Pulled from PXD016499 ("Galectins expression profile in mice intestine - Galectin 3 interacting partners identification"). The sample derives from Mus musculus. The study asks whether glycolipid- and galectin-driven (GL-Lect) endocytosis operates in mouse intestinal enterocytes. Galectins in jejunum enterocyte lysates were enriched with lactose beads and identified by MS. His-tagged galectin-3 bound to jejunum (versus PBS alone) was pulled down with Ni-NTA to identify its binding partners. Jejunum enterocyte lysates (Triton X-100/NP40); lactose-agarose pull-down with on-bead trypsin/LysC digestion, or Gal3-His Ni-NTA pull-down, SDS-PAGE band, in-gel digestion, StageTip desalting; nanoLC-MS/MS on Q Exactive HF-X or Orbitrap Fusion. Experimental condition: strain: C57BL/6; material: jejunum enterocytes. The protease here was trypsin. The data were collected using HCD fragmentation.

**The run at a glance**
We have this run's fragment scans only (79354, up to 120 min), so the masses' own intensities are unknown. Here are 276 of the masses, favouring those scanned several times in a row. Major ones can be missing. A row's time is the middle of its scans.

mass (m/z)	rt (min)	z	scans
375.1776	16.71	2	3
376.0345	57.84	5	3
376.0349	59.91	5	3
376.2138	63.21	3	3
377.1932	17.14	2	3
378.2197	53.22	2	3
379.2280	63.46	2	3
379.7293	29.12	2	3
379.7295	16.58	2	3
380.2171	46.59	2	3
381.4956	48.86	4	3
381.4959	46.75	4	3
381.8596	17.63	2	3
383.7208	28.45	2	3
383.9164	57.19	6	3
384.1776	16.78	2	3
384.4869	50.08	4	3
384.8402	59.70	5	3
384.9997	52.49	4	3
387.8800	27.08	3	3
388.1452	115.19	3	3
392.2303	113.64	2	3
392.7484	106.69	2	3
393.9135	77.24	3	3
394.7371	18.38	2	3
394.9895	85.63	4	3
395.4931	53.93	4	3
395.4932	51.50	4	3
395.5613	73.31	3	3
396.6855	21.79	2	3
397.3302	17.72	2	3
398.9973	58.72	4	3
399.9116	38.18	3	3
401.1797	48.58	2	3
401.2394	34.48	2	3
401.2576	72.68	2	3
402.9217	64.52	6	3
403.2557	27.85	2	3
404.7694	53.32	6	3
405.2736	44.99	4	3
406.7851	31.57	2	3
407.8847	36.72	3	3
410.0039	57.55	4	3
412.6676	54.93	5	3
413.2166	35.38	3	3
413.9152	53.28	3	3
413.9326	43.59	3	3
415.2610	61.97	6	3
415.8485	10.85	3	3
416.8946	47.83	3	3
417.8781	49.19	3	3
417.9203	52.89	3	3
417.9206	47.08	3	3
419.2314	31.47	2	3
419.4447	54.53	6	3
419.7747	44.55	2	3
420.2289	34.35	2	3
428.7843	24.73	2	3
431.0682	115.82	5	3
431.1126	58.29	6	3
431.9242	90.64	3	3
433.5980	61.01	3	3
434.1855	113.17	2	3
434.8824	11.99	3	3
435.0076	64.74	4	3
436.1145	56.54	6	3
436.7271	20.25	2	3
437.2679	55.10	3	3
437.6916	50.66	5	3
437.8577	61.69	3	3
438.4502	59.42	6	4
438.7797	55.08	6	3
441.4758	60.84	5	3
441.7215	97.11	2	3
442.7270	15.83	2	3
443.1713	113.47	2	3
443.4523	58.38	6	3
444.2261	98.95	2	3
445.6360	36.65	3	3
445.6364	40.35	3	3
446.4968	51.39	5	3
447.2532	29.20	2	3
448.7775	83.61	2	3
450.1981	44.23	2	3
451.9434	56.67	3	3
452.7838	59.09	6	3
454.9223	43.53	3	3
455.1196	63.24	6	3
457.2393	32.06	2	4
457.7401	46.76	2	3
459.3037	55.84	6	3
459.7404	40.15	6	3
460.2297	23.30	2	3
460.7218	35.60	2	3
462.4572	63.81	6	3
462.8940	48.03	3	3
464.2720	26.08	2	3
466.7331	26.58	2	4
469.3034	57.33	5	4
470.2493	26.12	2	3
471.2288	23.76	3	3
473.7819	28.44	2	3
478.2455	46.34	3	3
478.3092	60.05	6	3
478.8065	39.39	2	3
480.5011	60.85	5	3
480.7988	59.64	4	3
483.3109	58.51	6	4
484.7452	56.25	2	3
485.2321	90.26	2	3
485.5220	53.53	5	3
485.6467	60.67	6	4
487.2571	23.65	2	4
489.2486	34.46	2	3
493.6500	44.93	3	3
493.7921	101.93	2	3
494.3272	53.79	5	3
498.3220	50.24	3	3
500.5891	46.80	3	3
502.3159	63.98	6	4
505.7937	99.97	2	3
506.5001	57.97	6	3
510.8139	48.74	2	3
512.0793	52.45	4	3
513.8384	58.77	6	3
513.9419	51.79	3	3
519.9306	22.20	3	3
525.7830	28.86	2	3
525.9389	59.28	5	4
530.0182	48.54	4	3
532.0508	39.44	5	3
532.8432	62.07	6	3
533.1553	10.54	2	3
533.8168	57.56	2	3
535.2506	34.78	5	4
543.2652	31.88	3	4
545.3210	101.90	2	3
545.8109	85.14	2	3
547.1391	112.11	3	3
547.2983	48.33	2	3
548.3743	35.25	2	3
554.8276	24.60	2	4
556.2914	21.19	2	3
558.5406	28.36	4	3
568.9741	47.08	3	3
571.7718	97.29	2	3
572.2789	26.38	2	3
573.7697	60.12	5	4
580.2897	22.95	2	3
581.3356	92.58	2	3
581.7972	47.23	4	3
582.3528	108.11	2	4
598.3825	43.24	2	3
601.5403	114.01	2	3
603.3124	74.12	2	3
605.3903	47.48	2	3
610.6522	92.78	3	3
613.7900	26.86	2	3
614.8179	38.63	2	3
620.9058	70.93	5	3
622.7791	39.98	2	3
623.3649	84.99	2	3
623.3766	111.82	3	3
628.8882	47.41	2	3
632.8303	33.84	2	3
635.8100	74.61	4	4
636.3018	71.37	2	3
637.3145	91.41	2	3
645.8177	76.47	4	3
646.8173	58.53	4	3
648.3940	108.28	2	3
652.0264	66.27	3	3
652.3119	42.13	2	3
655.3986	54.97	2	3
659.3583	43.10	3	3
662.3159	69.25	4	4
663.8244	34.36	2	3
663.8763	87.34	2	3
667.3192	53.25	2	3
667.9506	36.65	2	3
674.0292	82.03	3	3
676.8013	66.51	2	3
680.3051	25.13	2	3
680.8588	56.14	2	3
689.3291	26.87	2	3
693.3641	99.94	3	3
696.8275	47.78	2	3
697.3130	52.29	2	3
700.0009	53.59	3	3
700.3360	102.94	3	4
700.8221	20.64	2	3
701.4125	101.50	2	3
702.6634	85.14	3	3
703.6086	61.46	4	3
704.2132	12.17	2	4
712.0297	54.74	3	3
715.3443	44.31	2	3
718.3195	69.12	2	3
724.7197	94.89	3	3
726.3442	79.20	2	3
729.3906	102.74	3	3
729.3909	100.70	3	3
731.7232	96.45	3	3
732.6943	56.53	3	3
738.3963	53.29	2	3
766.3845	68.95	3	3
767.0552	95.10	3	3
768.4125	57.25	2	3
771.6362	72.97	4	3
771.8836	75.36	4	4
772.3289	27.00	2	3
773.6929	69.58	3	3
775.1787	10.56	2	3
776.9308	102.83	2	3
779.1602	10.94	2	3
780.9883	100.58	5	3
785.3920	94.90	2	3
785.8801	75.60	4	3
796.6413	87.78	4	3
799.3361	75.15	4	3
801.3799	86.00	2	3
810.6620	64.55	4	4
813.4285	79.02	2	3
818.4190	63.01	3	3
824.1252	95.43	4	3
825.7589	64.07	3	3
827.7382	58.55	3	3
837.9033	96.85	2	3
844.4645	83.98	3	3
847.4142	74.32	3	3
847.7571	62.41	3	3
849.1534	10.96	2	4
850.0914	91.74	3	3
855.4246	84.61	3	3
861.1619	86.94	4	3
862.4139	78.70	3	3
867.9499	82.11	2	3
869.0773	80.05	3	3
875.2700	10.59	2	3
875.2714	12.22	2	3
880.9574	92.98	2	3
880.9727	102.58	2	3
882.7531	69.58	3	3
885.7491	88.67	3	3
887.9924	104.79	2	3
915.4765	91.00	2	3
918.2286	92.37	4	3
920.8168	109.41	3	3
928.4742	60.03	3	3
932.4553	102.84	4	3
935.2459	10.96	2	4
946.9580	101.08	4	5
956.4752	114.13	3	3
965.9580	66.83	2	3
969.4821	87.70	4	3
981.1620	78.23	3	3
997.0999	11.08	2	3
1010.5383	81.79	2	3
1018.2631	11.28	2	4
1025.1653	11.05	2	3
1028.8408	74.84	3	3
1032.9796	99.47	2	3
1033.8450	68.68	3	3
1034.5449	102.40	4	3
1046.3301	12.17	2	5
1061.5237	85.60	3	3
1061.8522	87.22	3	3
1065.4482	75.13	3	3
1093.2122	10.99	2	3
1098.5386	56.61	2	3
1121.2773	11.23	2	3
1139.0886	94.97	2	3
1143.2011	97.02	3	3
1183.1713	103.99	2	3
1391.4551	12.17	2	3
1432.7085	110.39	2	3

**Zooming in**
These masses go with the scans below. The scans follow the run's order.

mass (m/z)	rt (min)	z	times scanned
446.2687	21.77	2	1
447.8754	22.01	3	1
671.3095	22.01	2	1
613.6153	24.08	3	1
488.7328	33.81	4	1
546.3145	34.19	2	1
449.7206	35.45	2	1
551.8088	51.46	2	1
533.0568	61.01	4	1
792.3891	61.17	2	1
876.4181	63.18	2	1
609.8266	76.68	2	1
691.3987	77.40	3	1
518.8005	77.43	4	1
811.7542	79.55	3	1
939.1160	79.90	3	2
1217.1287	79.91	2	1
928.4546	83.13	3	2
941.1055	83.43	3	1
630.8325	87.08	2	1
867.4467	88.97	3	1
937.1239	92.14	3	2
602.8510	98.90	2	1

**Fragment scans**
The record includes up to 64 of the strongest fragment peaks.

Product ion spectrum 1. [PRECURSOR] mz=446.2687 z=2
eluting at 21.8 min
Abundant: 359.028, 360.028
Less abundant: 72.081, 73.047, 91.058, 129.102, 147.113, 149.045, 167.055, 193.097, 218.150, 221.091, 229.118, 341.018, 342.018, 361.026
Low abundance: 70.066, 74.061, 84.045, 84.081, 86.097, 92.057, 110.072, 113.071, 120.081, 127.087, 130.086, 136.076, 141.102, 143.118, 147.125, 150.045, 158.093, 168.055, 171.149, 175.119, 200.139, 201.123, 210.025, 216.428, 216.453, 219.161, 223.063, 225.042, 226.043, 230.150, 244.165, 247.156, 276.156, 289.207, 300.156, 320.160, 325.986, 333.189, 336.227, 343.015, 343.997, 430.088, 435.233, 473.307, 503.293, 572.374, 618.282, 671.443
What it could be:
1. GYVVTKPK | almost certain
Annotation:
70.066 imm(P)
72.081 imm(V)
74.061 imm(T)
84.081 imm(K-NH3)
129.102 y(1)-H2O
130.086 y(1)-NH3
136.076 imm(Y)
147.113 y(1)
193.097 a(2)
221.091 b(2)
244.165 y(2)
320.160 b(3)
336.227 y(6)²⁺
473.307 y(4)
572.374 y(5)
671.443 y(6)

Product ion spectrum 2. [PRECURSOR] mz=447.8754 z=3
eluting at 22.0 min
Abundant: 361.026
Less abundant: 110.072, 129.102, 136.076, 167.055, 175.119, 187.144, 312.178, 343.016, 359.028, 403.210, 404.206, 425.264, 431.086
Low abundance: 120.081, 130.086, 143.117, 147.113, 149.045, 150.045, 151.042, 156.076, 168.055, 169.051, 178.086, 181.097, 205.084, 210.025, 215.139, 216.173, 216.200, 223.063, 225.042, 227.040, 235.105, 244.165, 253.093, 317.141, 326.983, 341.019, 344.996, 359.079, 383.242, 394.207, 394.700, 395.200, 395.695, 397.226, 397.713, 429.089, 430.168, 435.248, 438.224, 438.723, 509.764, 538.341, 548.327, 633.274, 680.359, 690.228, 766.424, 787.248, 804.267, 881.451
What it could be:
1. YC(cam)HDNNIIHR | almost certain
Annotation:
110.072 imm(H)
136.076 imm(Y)
175.119 y(1)
312.178 y(2)
425.264 y(3)
509.764 y(8)²⁺
538.341 y(4)
690.228 b(5)
766.424 y(6)
787.248 b(6)-NH3
804.267 b(6)
881.451 y(7)

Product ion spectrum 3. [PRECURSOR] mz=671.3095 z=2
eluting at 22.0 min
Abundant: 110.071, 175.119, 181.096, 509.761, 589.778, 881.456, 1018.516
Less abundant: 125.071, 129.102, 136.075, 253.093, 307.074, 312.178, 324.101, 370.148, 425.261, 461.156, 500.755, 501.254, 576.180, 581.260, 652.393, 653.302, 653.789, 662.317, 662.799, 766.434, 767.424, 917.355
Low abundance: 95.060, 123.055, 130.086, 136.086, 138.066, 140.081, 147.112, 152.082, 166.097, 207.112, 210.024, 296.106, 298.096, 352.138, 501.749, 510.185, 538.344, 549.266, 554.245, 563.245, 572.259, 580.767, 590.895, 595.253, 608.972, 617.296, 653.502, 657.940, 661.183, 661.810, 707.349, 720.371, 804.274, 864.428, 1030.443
The same neutral mass as scan 2, at another charge and at about the same time. Shared peaks include scan 2's b(6), y(1), y(2), y(3), y(4), y(6), y(7) and y(8)²⁺.
What it could be:
1. YC(cam)HDNNIIHR | almost certain
Annotation:
110.071 imm(H)
136.075 imm(Y)
175.119 y(1)
253.093 internal-HD
296.106 a(2)
298.096 internal-C(cam)H
312.178 y(2)
324.101 b(2)
425.261 y(3)
461.156 b(3)
500.755 y(8)-H2O²⁺
509.761 y(8)²⁺
538.344 y(4)
580.767 y(9)-H2O²⁺
581.260 y(9)-NH3²⁺
589.778 y(9)²⁺
652.393 y(5)
662.799 precursor-NH3²⁺
766.434 y(6)
804.274 b(6)
864.428 y(7)-NH3
881.456 y(7)
917.355 b(7)
1018.516 y(8)
1030.443 b(8)

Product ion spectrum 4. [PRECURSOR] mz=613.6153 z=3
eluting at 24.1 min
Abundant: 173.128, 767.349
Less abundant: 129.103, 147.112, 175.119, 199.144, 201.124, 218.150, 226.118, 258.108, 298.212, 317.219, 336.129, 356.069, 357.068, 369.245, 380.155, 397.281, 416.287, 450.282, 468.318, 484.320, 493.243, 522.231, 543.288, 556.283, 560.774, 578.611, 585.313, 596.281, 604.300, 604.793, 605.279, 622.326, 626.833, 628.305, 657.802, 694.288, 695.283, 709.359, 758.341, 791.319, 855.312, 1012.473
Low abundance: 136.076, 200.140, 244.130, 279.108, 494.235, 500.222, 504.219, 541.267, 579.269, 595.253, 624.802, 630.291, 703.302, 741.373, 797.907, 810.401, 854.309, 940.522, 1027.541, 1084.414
What it could be:
1. SLSDM(cam)VHSDTSGDFRK | about even
2. SLSD(cam)MVHSDTSGDFRK | less likely
3. (cam)-SLSDMVHSDTSGDFRK | less likely
Annotation (first sequence):
129.103 y(1)-H2O
147.112 y(1)
173.128 a(2)
201.124 b(2)
450.282 y(3)
622.326 y(5)
624.802 y(11)²⁺
695.283 b(13)²⁺
709.359 y(6)
767.349 y(13)-H2O²⁺
810.401 y(7)
1012.473 y(9)

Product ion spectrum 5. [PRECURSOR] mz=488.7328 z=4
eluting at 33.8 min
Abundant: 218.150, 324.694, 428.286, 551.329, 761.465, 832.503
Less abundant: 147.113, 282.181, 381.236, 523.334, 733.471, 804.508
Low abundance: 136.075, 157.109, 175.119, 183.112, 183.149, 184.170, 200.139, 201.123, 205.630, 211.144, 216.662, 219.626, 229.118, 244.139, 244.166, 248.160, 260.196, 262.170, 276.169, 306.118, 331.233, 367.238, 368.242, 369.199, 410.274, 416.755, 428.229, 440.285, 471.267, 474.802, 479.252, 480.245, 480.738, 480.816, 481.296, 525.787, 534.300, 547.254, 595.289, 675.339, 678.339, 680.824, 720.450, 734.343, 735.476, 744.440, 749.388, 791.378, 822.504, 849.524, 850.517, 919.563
What it could be:
1. DKEGYNSIHYAAAYGHR | about even
Annotation:
136.075 imm(Y)
157.109 y(1)-H2O
175.119 y(1)
369.199 y(3)

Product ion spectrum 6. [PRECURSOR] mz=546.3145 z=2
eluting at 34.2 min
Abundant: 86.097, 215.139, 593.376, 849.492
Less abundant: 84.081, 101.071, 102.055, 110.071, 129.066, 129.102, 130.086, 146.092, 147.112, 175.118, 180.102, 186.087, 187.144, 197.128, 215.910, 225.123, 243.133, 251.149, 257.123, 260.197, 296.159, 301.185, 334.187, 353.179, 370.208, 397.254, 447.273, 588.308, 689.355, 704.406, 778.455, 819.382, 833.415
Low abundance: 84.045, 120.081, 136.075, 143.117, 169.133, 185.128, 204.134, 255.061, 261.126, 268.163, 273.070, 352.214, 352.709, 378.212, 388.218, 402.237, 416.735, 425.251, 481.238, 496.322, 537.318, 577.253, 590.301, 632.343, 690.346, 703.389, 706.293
What it could be:
1. ELAGQPVHLK | almost certain
Annotation:
84.045 imm(E-H2O)
84.081 imm(K-NH3)
86.097 imm(L/I)
101.071 imm(Q)
102.055 a(1)
110.071 imm(H)
129.066 internal-AG
129.102 y(1)-H2O
130.086 y(1)-NH3
147.112 y(1)
169.133 internal-PV-CO
185.128 internal-LA
186.087 internal-GQ
197.128 internal-PV
215.139 a(2)
225.123 b(2)-H2O
243.133 b(2)
251.149 internal-HL
257.123 internal-AGQ
260.197 y(2)
296.159 b(3)-H2O
334.187 internal-PVH
352.709 y(6)-NH3²⁺
353.179 b(4)-H2O
370.208 internal-LAGQ
397.254 y(3)
416.735 y(8)-NH3²⁺
425.251 y(8)²⁺
447.273 internal-PVHL
481.238 b(5)-H2O
496.322 y(4)
593.376 y(5)
704.406 y(6)-NH3
778.455 y(7)
849.492 y(8)

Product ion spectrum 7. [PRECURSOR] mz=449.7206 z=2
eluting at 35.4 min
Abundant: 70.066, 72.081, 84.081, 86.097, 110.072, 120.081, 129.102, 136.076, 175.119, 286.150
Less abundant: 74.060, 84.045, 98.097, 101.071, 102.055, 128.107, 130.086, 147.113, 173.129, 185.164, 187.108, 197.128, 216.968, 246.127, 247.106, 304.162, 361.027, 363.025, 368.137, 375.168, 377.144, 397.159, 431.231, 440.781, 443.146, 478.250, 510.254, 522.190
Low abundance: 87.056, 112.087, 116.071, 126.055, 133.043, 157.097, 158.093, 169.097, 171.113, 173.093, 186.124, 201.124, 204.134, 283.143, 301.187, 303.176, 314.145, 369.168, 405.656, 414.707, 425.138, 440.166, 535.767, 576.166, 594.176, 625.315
What it could be: no peptide assigned

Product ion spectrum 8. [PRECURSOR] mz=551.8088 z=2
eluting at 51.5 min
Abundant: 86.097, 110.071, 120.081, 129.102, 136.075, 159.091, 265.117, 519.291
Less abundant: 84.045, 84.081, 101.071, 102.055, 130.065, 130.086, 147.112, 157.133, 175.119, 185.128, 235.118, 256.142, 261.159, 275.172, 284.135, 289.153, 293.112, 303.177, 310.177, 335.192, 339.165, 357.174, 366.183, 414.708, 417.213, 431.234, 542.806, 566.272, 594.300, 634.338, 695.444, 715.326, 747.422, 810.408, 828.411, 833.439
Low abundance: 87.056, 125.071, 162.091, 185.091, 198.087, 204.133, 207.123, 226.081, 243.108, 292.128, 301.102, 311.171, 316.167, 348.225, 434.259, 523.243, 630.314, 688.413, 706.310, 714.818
What it could be:
1. QNLIAEVSTK | almost certain
Annotation:
84.045 imm(E-H2O)
84.081 imm(K-NH3)
86.097 imm(L/I)
87.056 imm(N)
101.071 a(1)
102.055 imm(E)
129.102 y(1)-H2O
130.086 y(1)-NH3
147.112 y(1)
226.081 b(2)-NH3
243.108 b(2)
335.192 y(3)
339.165 b(3)-NH3
434.259 y(4)
542.806 precursor-H2O²⁺
634.338 y(6)
747.422 y(7)

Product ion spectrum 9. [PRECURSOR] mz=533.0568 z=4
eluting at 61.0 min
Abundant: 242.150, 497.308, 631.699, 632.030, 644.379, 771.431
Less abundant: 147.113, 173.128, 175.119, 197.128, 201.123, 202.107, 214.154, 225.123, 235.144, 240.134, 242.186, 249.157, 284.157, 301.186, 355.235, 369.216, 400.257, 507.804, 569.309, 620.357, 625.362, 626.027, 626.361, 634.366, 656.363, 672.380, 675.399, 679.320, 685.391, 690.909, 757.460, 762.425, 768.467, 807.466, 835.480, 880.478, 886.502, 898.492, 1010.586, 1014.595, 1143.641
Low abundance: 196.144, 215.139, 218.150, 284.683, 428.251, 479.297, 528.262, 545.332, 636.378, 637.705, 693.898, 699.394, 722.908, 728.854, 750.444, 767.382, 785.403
What it could be:
1. IQLKPTSIEKEIFPVM(cam)AK | about even
Annotation:
147.113 y(1)
201.123 y(2)-NH3
214.154 a(2)
218.150 y(2)
225.123 b(2)-NH3
242.150 b(2)
355.235 b(3)
625.362 b(11)-H2O²⁺
634.366 b(11)²⁺
690.909 b(12)²⁺
750.444 b(7)-H2O
768.467 b(7)
1010.586 b(9)

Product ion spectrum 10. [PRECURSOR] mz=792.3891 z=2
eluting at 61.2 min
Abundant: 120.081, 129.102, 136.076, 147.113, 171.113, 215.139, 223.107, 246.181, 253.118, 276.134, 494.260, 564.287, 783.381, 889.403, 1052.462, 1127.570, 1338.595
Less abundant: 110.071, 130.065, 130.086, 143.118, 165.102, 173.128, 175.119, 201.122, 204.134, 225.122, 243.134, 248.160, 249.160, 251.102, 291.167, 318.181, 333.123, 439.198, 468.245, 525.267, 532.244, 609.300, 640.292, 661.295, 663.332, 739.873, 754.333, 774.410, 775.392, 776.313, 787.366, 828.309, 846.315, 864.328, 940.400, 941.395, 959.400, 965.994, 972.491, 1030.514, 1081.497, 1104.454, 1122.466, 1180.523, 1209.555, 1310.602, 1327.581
What it could be:
1. EIGSERDFFQEVK | almost certain
Annotation:
120.081 imm(F)
129.102 y(1)-H2O
130.086 y(1)-NH3
147.113 y(1)
215.139 a(2)
225.122 b(2)-H2O
243.134 b(2)
246.181 y(2)
532.244 b(9)-H2O²⁺
661.295 b(11)-NH3²⁺
783.381 precursor-H2O²⁺
787.366 b(7)
1081.497 b(9)
1209.555 b(10)
1310.602 a(11)
1338.595 b(11)

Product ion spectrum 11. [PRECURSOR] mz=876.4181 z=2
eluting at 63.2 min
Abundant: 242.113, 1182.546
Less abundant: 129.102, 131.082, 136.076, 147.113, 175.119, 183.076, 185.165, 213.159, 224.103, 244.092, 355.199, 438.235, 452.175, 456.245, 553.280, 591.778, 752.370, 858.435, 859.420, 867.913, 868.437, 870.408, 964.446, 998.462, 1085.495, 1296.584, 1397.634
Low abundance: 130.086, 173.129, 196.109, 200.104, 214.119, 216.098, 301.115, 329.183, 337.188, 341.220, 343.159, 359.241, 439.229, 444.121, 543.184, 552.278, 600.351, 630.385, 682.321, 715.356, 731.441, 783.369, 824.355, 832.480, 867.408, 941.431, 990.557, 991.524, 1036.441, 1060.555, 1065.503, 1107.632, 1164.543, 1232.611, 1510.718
What it could be:
1. (ac)-AQITNPSGASTEC(cam)FVK | more likely than not
Annotation:
129.102 y(1)-H2O
130.086 y(1)-NH3
147.113 y(1)
214.119 a(2)
216.098 internal-TN
224.103 b(2)-H2O
242.113 b(2)
329.183 internal-ITN
337.188 b(3)-H2O
355.199 b(3)
438.235 b(4)-H2O
456.245 b(4)
552.278 b(5)-H2O
553.280 y(4)
591.778 y(11)²⁺
682.321 y(5)
783.369 y(6)
867.408 precursor-H2O²⁺
867.913 precursor-H2O²⁺ 13C
870.408 y(7)
941.431 y(8)
998.462 y(9)
1085.495 y(10)
1164.543 y(11)-H2O
1182.546 y(11)
1296.584 y(12)
1397.634 y(13)
1510.718 y(14)

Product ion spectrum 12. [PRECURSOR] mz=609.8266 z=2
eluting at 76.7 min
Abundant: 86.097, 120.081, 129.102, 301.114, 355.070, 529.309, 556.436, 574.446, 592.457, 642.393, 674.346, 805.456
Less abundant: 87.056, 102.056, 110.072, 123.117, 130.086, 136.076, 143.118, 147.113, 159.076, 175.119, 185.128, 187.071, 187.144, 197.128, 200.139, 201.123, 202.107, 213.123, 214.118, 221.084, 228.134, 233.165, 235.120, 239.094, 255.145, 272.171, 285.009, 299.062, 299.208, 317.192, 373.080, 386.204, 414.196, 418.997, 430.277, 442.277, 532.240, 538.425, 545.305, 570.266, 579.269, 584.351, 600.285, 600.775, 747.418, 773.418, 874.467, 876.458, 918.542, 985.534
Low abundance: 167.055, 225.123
What it could be:
1. DANLYISGLPR | almost certain
Annotation:
86.097 imm(L/I)
87.056 imm(N)
136.076 imm(Y)
159.076 a(2)
175.119 y(1)
187.071 b(2)
255.145 y(2)-NH3
272.171 y(2)
301.114 b(3)
386.204 a(4)
414.196 b(4)
442.277 y(4)
529.309 y(5)
642.393 y(6)
805.456 y(7)
918.542 y(8)
Likely interfering peptide: GVGIISEGNETVEDIAAR (3+, m/z 610.65): b(3) 214.118, y(3) 317.192, y(4) 430.277, y(5) 545.305, y(6) 674.346, y(7) 773.418, y(8) 874.467

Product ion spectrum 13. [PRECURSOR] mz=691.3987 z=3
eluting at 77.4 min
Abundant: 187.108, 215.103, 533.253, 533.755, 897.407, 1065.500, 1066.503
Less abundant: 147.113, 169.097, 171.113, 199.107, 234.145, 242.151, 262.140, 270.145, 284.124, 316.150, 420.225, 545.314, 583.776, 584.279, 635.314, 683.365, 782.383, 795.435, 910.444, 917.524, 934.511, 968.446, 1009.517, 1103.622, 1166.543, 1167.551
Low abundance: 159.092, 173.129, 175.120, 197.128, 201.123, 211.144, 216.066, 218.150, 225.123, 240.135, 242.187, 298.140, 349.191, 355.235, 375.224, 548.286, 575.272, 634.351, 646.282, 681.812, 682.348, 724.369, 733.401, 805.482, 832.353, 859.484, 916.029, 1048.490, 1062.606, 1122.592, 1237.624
What it could be:
1. IQLKPTSIEKEIFPVMAK | highly likely
Annotation:
147.113 y(1)
201.123 y(2)-NH3
218.150 y(2)
225.123 b(2)-NH3
242.151 b(2)
349.191 y(3)
355.235 b(3)
545.314 y(5)
795.435 y(14)²⁺
859.484 y(15)²⁺
916.029 y(16)²⁺
934.511 y(8)
1062.606 y(9)

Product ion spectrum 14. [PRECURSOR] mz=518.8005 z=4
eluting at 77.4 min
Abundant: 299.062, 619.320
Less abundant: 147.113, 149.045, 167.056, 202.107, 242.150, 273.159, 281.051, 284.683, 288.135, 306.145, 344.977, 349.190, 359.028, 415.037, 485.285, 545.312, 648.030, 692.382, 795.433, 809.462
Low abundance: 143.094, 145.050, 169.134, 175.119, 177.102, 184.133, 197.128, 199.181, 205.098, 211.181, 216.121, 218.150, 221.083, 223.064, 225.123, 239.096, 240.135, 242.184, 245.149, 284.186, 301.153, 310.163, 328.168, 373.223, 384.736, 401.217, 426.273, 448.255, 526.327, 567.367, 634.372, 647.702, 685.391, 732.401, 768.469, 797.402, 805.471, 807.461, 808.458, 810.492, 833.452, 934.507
Same neutral mass as scan 13, at another charge and at about the same time. Shared peaks include scan 13's b(2), y(1), y(2), y(3), y(5), y(8) and y(14)²⁺.
What it could be:
1. IQLKPTSIEKEIFPVMAK | almost certain
Annotation:
147.113 y(1)
216.121 y(4)-NH3²⁺
218.150 y(2)
225.123 b(2)-NH3
242.150 b(2)
273.159 y(5)²⁺
349.190 y(3)
384.736 b(7)²⁺
448.255 y(4)
545.312 y(5)
634.372 b(11)²⁺
692.382 y(6)
768.469 b(7)
795.433 y(14)²⁺
805.471 y(7)
934.507 y(8)

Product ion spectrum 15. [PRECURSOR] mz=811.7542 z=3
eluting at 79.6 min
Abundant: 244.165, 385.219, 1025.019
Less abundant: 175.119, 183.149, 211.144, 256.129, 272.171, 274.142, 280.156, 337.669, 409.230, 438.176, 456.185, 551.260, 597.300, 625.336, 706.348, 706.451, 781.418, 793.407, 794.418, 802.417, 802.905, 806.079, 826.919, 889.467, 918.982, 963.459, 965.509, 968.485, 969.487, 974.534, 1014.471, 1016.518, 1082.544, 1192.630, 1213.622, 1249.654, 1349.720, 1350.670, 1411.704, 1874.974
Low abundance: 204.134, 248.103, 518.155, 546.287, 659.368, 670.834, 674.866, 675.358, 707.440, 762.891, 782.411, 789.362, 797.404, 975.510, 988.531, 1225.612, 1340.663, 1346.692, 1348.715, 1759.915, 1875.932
What it could be:
1. RLDPDAIPSPIQVIEDDRNNR | about even
2. RIDPDAIPSPIQVIEDDRNNR | about even
Annotation (first sequence):
175.119 y(1)
183.149 internal-IP-CO
211.144 internal-IP
280.156 y(4)²⁺
337.669 y(5)²⁺
385.219 b(3)
597.300 b(5)
781.418 b(7)
789.362 y(6)
806.079 precursor-NH3³⁺
826.919 y(14)²⁺
918.982 y(16)²⁺
965.509 b(9)
1014.471 y(8)-NH3
1016.518 y(18)-NH3²⁺
1025.019 y(18)²⁺
1082.544 y(19)²⁺
1759.915 b(16)
1874.974 b(17)

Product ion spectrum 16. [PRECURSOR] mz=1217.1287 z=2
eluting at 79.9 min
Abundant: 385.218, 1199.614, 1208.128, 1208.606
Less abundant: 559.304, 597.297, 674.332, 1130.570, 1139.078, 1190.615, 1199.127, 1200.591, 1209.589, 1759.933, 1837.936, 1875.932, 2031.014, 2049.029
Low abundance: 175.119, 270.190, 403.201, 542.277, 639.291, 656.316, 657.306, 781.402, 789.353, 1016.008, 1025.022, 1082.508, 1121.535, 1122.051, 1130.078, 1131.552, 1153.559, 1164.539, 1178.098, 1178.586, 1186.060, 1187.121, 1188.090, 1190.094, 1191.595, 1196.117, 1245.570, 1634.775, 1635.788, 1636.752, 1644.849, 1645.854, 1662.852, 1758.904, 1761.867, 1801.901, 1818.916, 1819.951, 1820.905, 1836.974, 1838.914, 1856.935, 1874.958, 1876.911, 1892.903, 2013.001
What it could be:
1. RLDPDAIPSPIQVIEDDRNNR | about even
2. RIDPDAIPSPIQVIEDDRNNR | about even
Annotation (first sequence):
175.119 y(1)
270.190 b(2)
385.218 b(3)
403.201 y(3)
542.277 y(4)-NH3
559.304 y(4)
597.297 b(5)
656.316 y(5)-H2O
657.306 y(5)-NH3
674.332 y(5)
789.353 y(6)
1016.008 y(18)-H2O²⁺
1025.022 y(18)²⁺
1130.078 b(20)²⁺
1130.570 y(9)
1139.078 y(20)²⁺
1208.128 precursor-H2O²⁺
1208.606 precursor-NH3²⁺
1635.788 y(14)-NH3
1759.933 b(16)
1818.916 y(16)-H2O
1819.951 y(16)-NH3
1836.974 y(16)
1856.935 b(17)-H2O
1874.958 b(17)
2013.001 b(18)-H2O
2031.014 b(18)
2049.029 y(18)

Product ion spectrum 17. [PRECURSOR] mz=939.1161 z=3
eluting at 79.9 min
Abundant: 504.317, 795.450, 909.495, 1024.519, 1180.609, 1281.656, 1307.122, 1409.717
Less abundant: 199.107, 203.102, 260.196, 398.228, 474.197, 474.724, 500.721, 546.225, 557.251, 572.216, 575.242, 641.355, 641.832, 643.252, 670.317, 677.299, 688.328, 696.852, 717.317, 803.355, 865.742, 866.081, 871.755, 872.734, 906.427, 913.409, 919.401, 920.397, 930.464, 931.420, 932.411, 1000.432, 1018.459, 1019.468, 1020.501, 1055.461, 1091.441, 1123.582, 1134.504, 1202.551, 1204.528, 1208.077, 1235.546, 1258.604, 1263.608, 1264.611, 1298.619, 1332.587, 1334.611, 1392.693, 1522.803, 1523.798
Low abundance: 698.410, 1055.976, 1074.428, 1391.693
What it could be:
1. TTPTGW(diox)TLDQC(cam)IQTGVDNPGHPFIK | more likely than not
Annotation:
199.107 internal-TP
203.102 b(2)
260.196 y(2)
398.228 y(7)²⁺
474.197 internal-PTGW(diox)
504.317 y(4)
575.242 internal-PTGW(diox)T
688.328 internal-PTGW(diox)TL
696.852 y(13)-NH3²⁺
795.450 y(7)
871.755 y(23)³⁺
909.495 y(8)
1024.519 y(9)
1123.582 y(10)
1180.609 y(11)
1208.077 y(21)²⁺
1258.604 y(22)²⁺
1281.656 y(12)
1298.619 y(23)-NH3²⁺
1307.122 y(23)²⁺
1391.693 y(13)-H2O
1392.693 y(13)-NH3
1409.717 y(13)
1522.803 y(14)
1523.798 y(14) 13C

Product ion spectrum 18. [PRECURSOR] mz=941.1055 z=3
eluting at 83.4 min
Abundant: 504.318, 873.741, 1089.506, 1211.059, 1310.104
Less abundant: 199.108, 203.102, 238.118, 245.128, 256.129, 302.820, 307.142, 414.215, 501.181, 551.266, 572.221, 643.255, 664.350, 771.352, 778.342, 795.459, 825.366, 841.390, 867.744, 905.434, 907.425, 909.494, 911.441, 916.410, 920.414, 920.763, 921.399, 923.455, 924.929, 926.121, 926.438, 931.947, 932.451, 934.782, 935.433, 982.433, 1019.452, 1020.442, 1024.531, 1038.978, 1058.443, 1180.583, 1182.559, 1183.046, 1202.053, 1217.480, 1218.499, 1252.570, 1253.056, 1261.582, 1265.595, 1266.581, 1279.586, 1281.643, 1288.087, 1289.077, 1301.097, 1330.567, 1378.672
What it could be: not identified

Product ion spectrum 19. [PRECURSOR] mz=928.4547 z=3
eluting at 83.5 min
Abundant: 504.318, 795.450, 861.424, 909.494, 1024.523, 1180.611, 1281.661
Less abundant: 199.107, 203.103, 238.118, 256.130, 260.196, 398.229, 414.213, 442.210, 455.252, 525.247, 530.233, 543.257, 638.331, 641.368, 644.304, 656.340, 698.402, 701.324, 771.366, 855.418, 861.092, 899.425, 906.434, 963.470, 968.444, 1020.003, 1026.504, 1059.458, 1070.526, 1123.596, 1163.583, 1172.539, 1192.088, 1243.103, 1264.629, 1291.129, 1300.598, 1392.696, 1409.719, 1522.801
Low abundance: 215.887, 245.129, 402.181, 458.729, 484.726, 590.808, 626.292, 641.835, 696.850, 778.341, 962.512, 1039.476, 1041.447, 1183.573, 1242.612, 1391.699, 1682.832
What it could be:
1. TTPTGWTLDQC(cam)IQTGVDNPGHPFIK | almost certain
Annotation:
199.107 internal-TP
203.103 b(2)
238.118 internal-PTG-H2O
245.129 internal-PF
256.130 internal-PTG
260.196 y(2)
398.229 y(7)²⁺
402.181 internal-QC(cam)I
442.210 internal-PTGW
455.252 y(8)²⁺
504.318 y(4)
543.257 internal-PTGWT
590.808 y(11)²⁺
626.292 b(6)-H2O
644.304 b(6)
656.340 internal-PTGWTL
696.850 y(13)-NH3²⁺
698.402 y(6)
795.450 y(7)
861.092 y(23)³⁺
861.424 y(23)³⁺ 13C
909.494 y(8)
963.470 y(17)²⁺
1020.003 y(18)²⁺
1024.523 y(9)
1070.526 y(19)²⁺
1123.596 y(10)
1180.611 y(11)
1183.573 y(21)-NH3²⁺
1192.088 y(21)²⁺
1242.612 y(22)²⁺
1243.103 y(22)²⁺ 13C
1264.629 y(12)-NH3
1281.661 y(12)
1291.129 y(23)²⁺
1391.699 y(13)-H2O
1392.696 y(13)-NH3
1409.719 y(13)
1522.801 y(14)
1682.832 y(15)

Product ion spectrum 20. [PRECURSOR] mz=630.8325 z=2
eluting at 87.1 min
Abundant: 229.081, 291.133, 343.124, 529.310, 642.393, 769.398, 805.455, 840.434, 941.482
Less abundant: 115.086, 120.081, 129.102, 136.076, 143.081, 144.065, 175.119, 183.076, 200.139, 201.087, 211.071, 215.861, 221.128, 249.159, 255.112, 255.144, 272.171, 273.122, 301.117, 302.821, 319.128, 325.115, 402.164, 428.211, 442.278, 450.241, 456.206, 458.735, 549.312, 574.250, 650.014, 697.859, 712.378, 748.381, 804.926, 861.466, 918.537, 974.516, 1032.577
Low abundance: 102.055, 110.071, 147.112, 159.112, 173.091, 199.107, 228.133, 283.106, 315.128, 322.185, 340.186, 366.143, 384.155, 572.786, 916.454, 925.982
Compared with scan 12, this peptide measures about 42.01 Da heavier. The peaks in common include that scan's y(1), y(2), y(4), y(5), y(6), y(7) and y(8). Shifted by that mass: that scan's b(2) to 229.081, b(3) to 343.124, b(4) to 456.206.
What it could be:
1. (ac)-DANLYISGLPR | more likely than not
Annotation:
136.076 imm(Y)
175.119 y(1)
200.139 internal-NL-CO
201.087 a(2)
211.071 b(2)-H2O
228.133 internal-NL
229.081 b(2)
255.144 y(2)-NH3
272.171 y(2)
315.128 a(3)
325.115 b(3)-H2O
343.124 b(3)
428.211 a(4)
442.278 y(4)
456.206 b(4)
529.310 y(5)
642.393 y(6)
805.455 y(7)
918.537 y(8)
1032.577 y(9)

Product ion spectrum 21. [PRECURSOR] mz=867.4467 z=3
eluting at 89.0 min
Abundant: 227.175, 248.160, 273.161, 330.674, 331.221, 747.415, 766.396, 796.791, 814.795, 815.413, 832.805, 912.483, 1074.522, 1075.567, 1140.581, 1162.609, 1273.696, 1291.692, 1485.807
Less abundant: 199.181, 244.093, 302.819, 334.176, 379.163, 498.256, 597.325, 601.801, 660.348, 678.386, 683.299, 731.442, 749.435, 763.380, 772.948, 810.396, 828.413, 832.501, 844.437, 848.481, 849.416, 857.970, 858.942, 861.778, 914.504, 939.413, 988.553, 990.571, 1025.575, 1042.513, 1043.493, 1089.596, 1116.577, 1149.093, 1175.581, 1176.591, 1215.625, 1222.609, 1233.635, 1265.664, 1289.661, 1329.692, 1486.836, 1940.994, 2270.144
What it could be:
1. GVFPLLYREPPEAVWADDVDRR | highly likely
Annotation:
273.161 y(4)²⁺
330.674 y(5)²⁺
331.221 y(2)
601.801 y(10)²⁺
660.348 y(5)
763.380 y(13)²⁺
766.396 y(19)³⁺
861.778 precursor-NH3³⁺
1140.581 y(19)-NH3²⁺
1149.093 y(19)²⁺
1222.609 y(20)²⁺
1940.994 b(17)
2270.144 b(20)

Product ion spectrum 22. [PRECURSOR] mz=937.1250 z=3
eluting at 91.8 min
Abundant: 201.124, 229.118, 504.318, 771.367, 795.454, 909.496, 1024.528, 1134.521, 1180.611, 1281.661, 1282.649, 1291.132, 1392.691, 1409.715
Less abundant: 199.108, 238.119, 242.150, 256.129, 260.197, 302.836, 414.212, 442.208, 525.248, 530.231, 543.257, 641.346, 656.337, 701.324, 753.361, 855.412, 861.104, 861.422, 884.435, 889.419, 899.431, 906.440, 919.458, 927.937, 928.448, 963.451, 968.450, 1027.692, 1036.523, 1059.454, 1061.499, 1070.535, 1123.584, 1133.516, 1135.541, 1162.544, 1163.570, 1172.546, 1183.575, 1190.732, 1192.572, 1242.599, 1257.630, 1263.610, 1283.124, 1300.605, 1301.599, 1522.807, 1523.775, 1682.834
Compared with scan 19, the neutral mass is about 26.01 Da heavier. The peaks in common include that scan's y(11), y(12), y(13), y(14), y(15), y(19)²⁺, y(22)²⁺ and y(23)²⁺. Moved by the same mass: that scan's b(2) to 229.118.
What it could be:
1. (+26)-TTPTGWTLDQC(cam)IQTGVDNPGHPFIK | more likely than not
Annotation:
199.108 internal-TP
201.124 a(2)
229.118 b(2)
238.119 internal-PTG-H2O
242.150 internal-IQ
256.129 internal-PTG
260.197 y(2)
442.208 internal-PTGW
504.318 y(4)
543.257 internal-PTGWT
656.337 internal-PTGWTL
753.361 b(7)-H2O
771.367 b(7)
795.454 y(7)
909.496 y(8)
1024.528 y(9)
1070.535 y(19)²⁺
1123.584 y(10)
1163.570 y(20)²⁺
1180.611 y(11)
1183.575 y(21)-NH3²⁺
1242.599 y(22)²⁺
1281.661 y(12)
1291.132 y(23)²⁺
1392.691 y(13)-NH3
1409.715 y(13)
1522.807 y(14)
1682.834 y(15)

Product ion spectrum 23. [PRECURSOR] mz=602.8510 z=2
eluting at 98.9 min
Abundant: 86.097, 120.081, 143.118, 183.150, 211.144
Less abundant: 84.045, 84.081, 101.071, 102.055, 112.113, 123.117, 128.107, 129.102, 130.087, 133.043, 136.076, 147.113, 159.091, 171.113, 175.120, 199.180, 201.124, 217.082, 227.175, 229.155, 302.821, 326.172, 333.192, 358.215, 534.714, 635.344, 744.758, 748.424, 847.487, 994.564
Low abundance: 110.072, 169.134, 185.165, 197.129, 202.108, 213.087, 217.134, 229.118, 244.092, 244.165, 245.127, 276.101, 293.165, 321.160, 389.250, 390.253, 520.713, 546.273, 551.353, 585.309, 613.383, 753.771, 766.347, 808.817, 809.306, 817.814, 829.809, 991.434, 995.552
What it could be:
1. (+26)-LAFVLSSNSLK | highly likely
Annotation:
84.081 imm(K-NH3)
86.097 imm(L/I)
112.113 a(1)
120.081 imm(F)
129.102 y(1)-H2O
130.087 y(1)-NH3
147.113 y(1)
183.150 a(2)
201.124 internal-LS
211.144 b(2)
358.215 b(3)
635.344 y(6)
748.424 y(7)
847.487 y(8)
994.564 y(9)

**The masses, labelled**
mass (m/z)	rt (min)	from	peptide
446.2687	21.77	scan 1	GYVVTKPK
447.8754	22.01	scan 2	YC(cam)HDNNIIHR
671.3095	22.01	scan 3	YC(cam)HDNNIIHR
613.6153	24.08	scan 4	SLSDM(cam)VHSDTSGDFRK (only a guess)
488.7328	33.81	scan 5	DKEGYNSIHYAAAYGHR (only a guess)
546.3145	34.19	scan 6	ELAGQPVHLK
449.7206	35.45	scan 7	unassigned
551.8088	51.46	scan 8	QNLIAEVSTK
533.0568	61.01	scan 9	IQLKPTSIEKEIFPVM(cam)AK (only a guess)
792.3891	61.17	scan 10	EIGSERDFFQEVK
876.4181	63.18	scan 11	(ac)-AQITNPSGASTEC(cam)FVK (uncertain)
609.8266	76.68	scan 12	DANLYISGLPR
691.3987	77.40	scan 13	IQLKPTSIEKEIFPVMAK
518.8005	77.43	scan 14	IQLKPTSIEKEIFPVMAK
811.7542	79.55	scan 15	RLDPDAIPSPIQVIEDDRNNR (I or L uncertain)
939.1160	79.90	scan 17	TTPTGW(diox)TLDQC(cam)IQTGVDNPGHPFIK (uncertain)
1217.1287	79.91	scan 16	RLDPDAIPSPIQVIEDDRNNR (I or L uncertain)
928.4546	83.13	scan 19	TTPTGWTLDQC(cam)IQTGVDNPGHPFIK
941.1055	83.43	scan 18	unassigned
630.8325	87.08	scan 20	(ac)-DANLYISGLPR (uncertain)
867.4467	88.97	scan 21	GVFPLLYREPPEAVWADDVDRR
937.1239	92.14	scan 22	(+26)-TTPTGWTLDQC(cam)IQTGVDNPGHPFIK (uncertain)
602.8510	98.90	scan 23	(+26)-LAFVLSSNSLK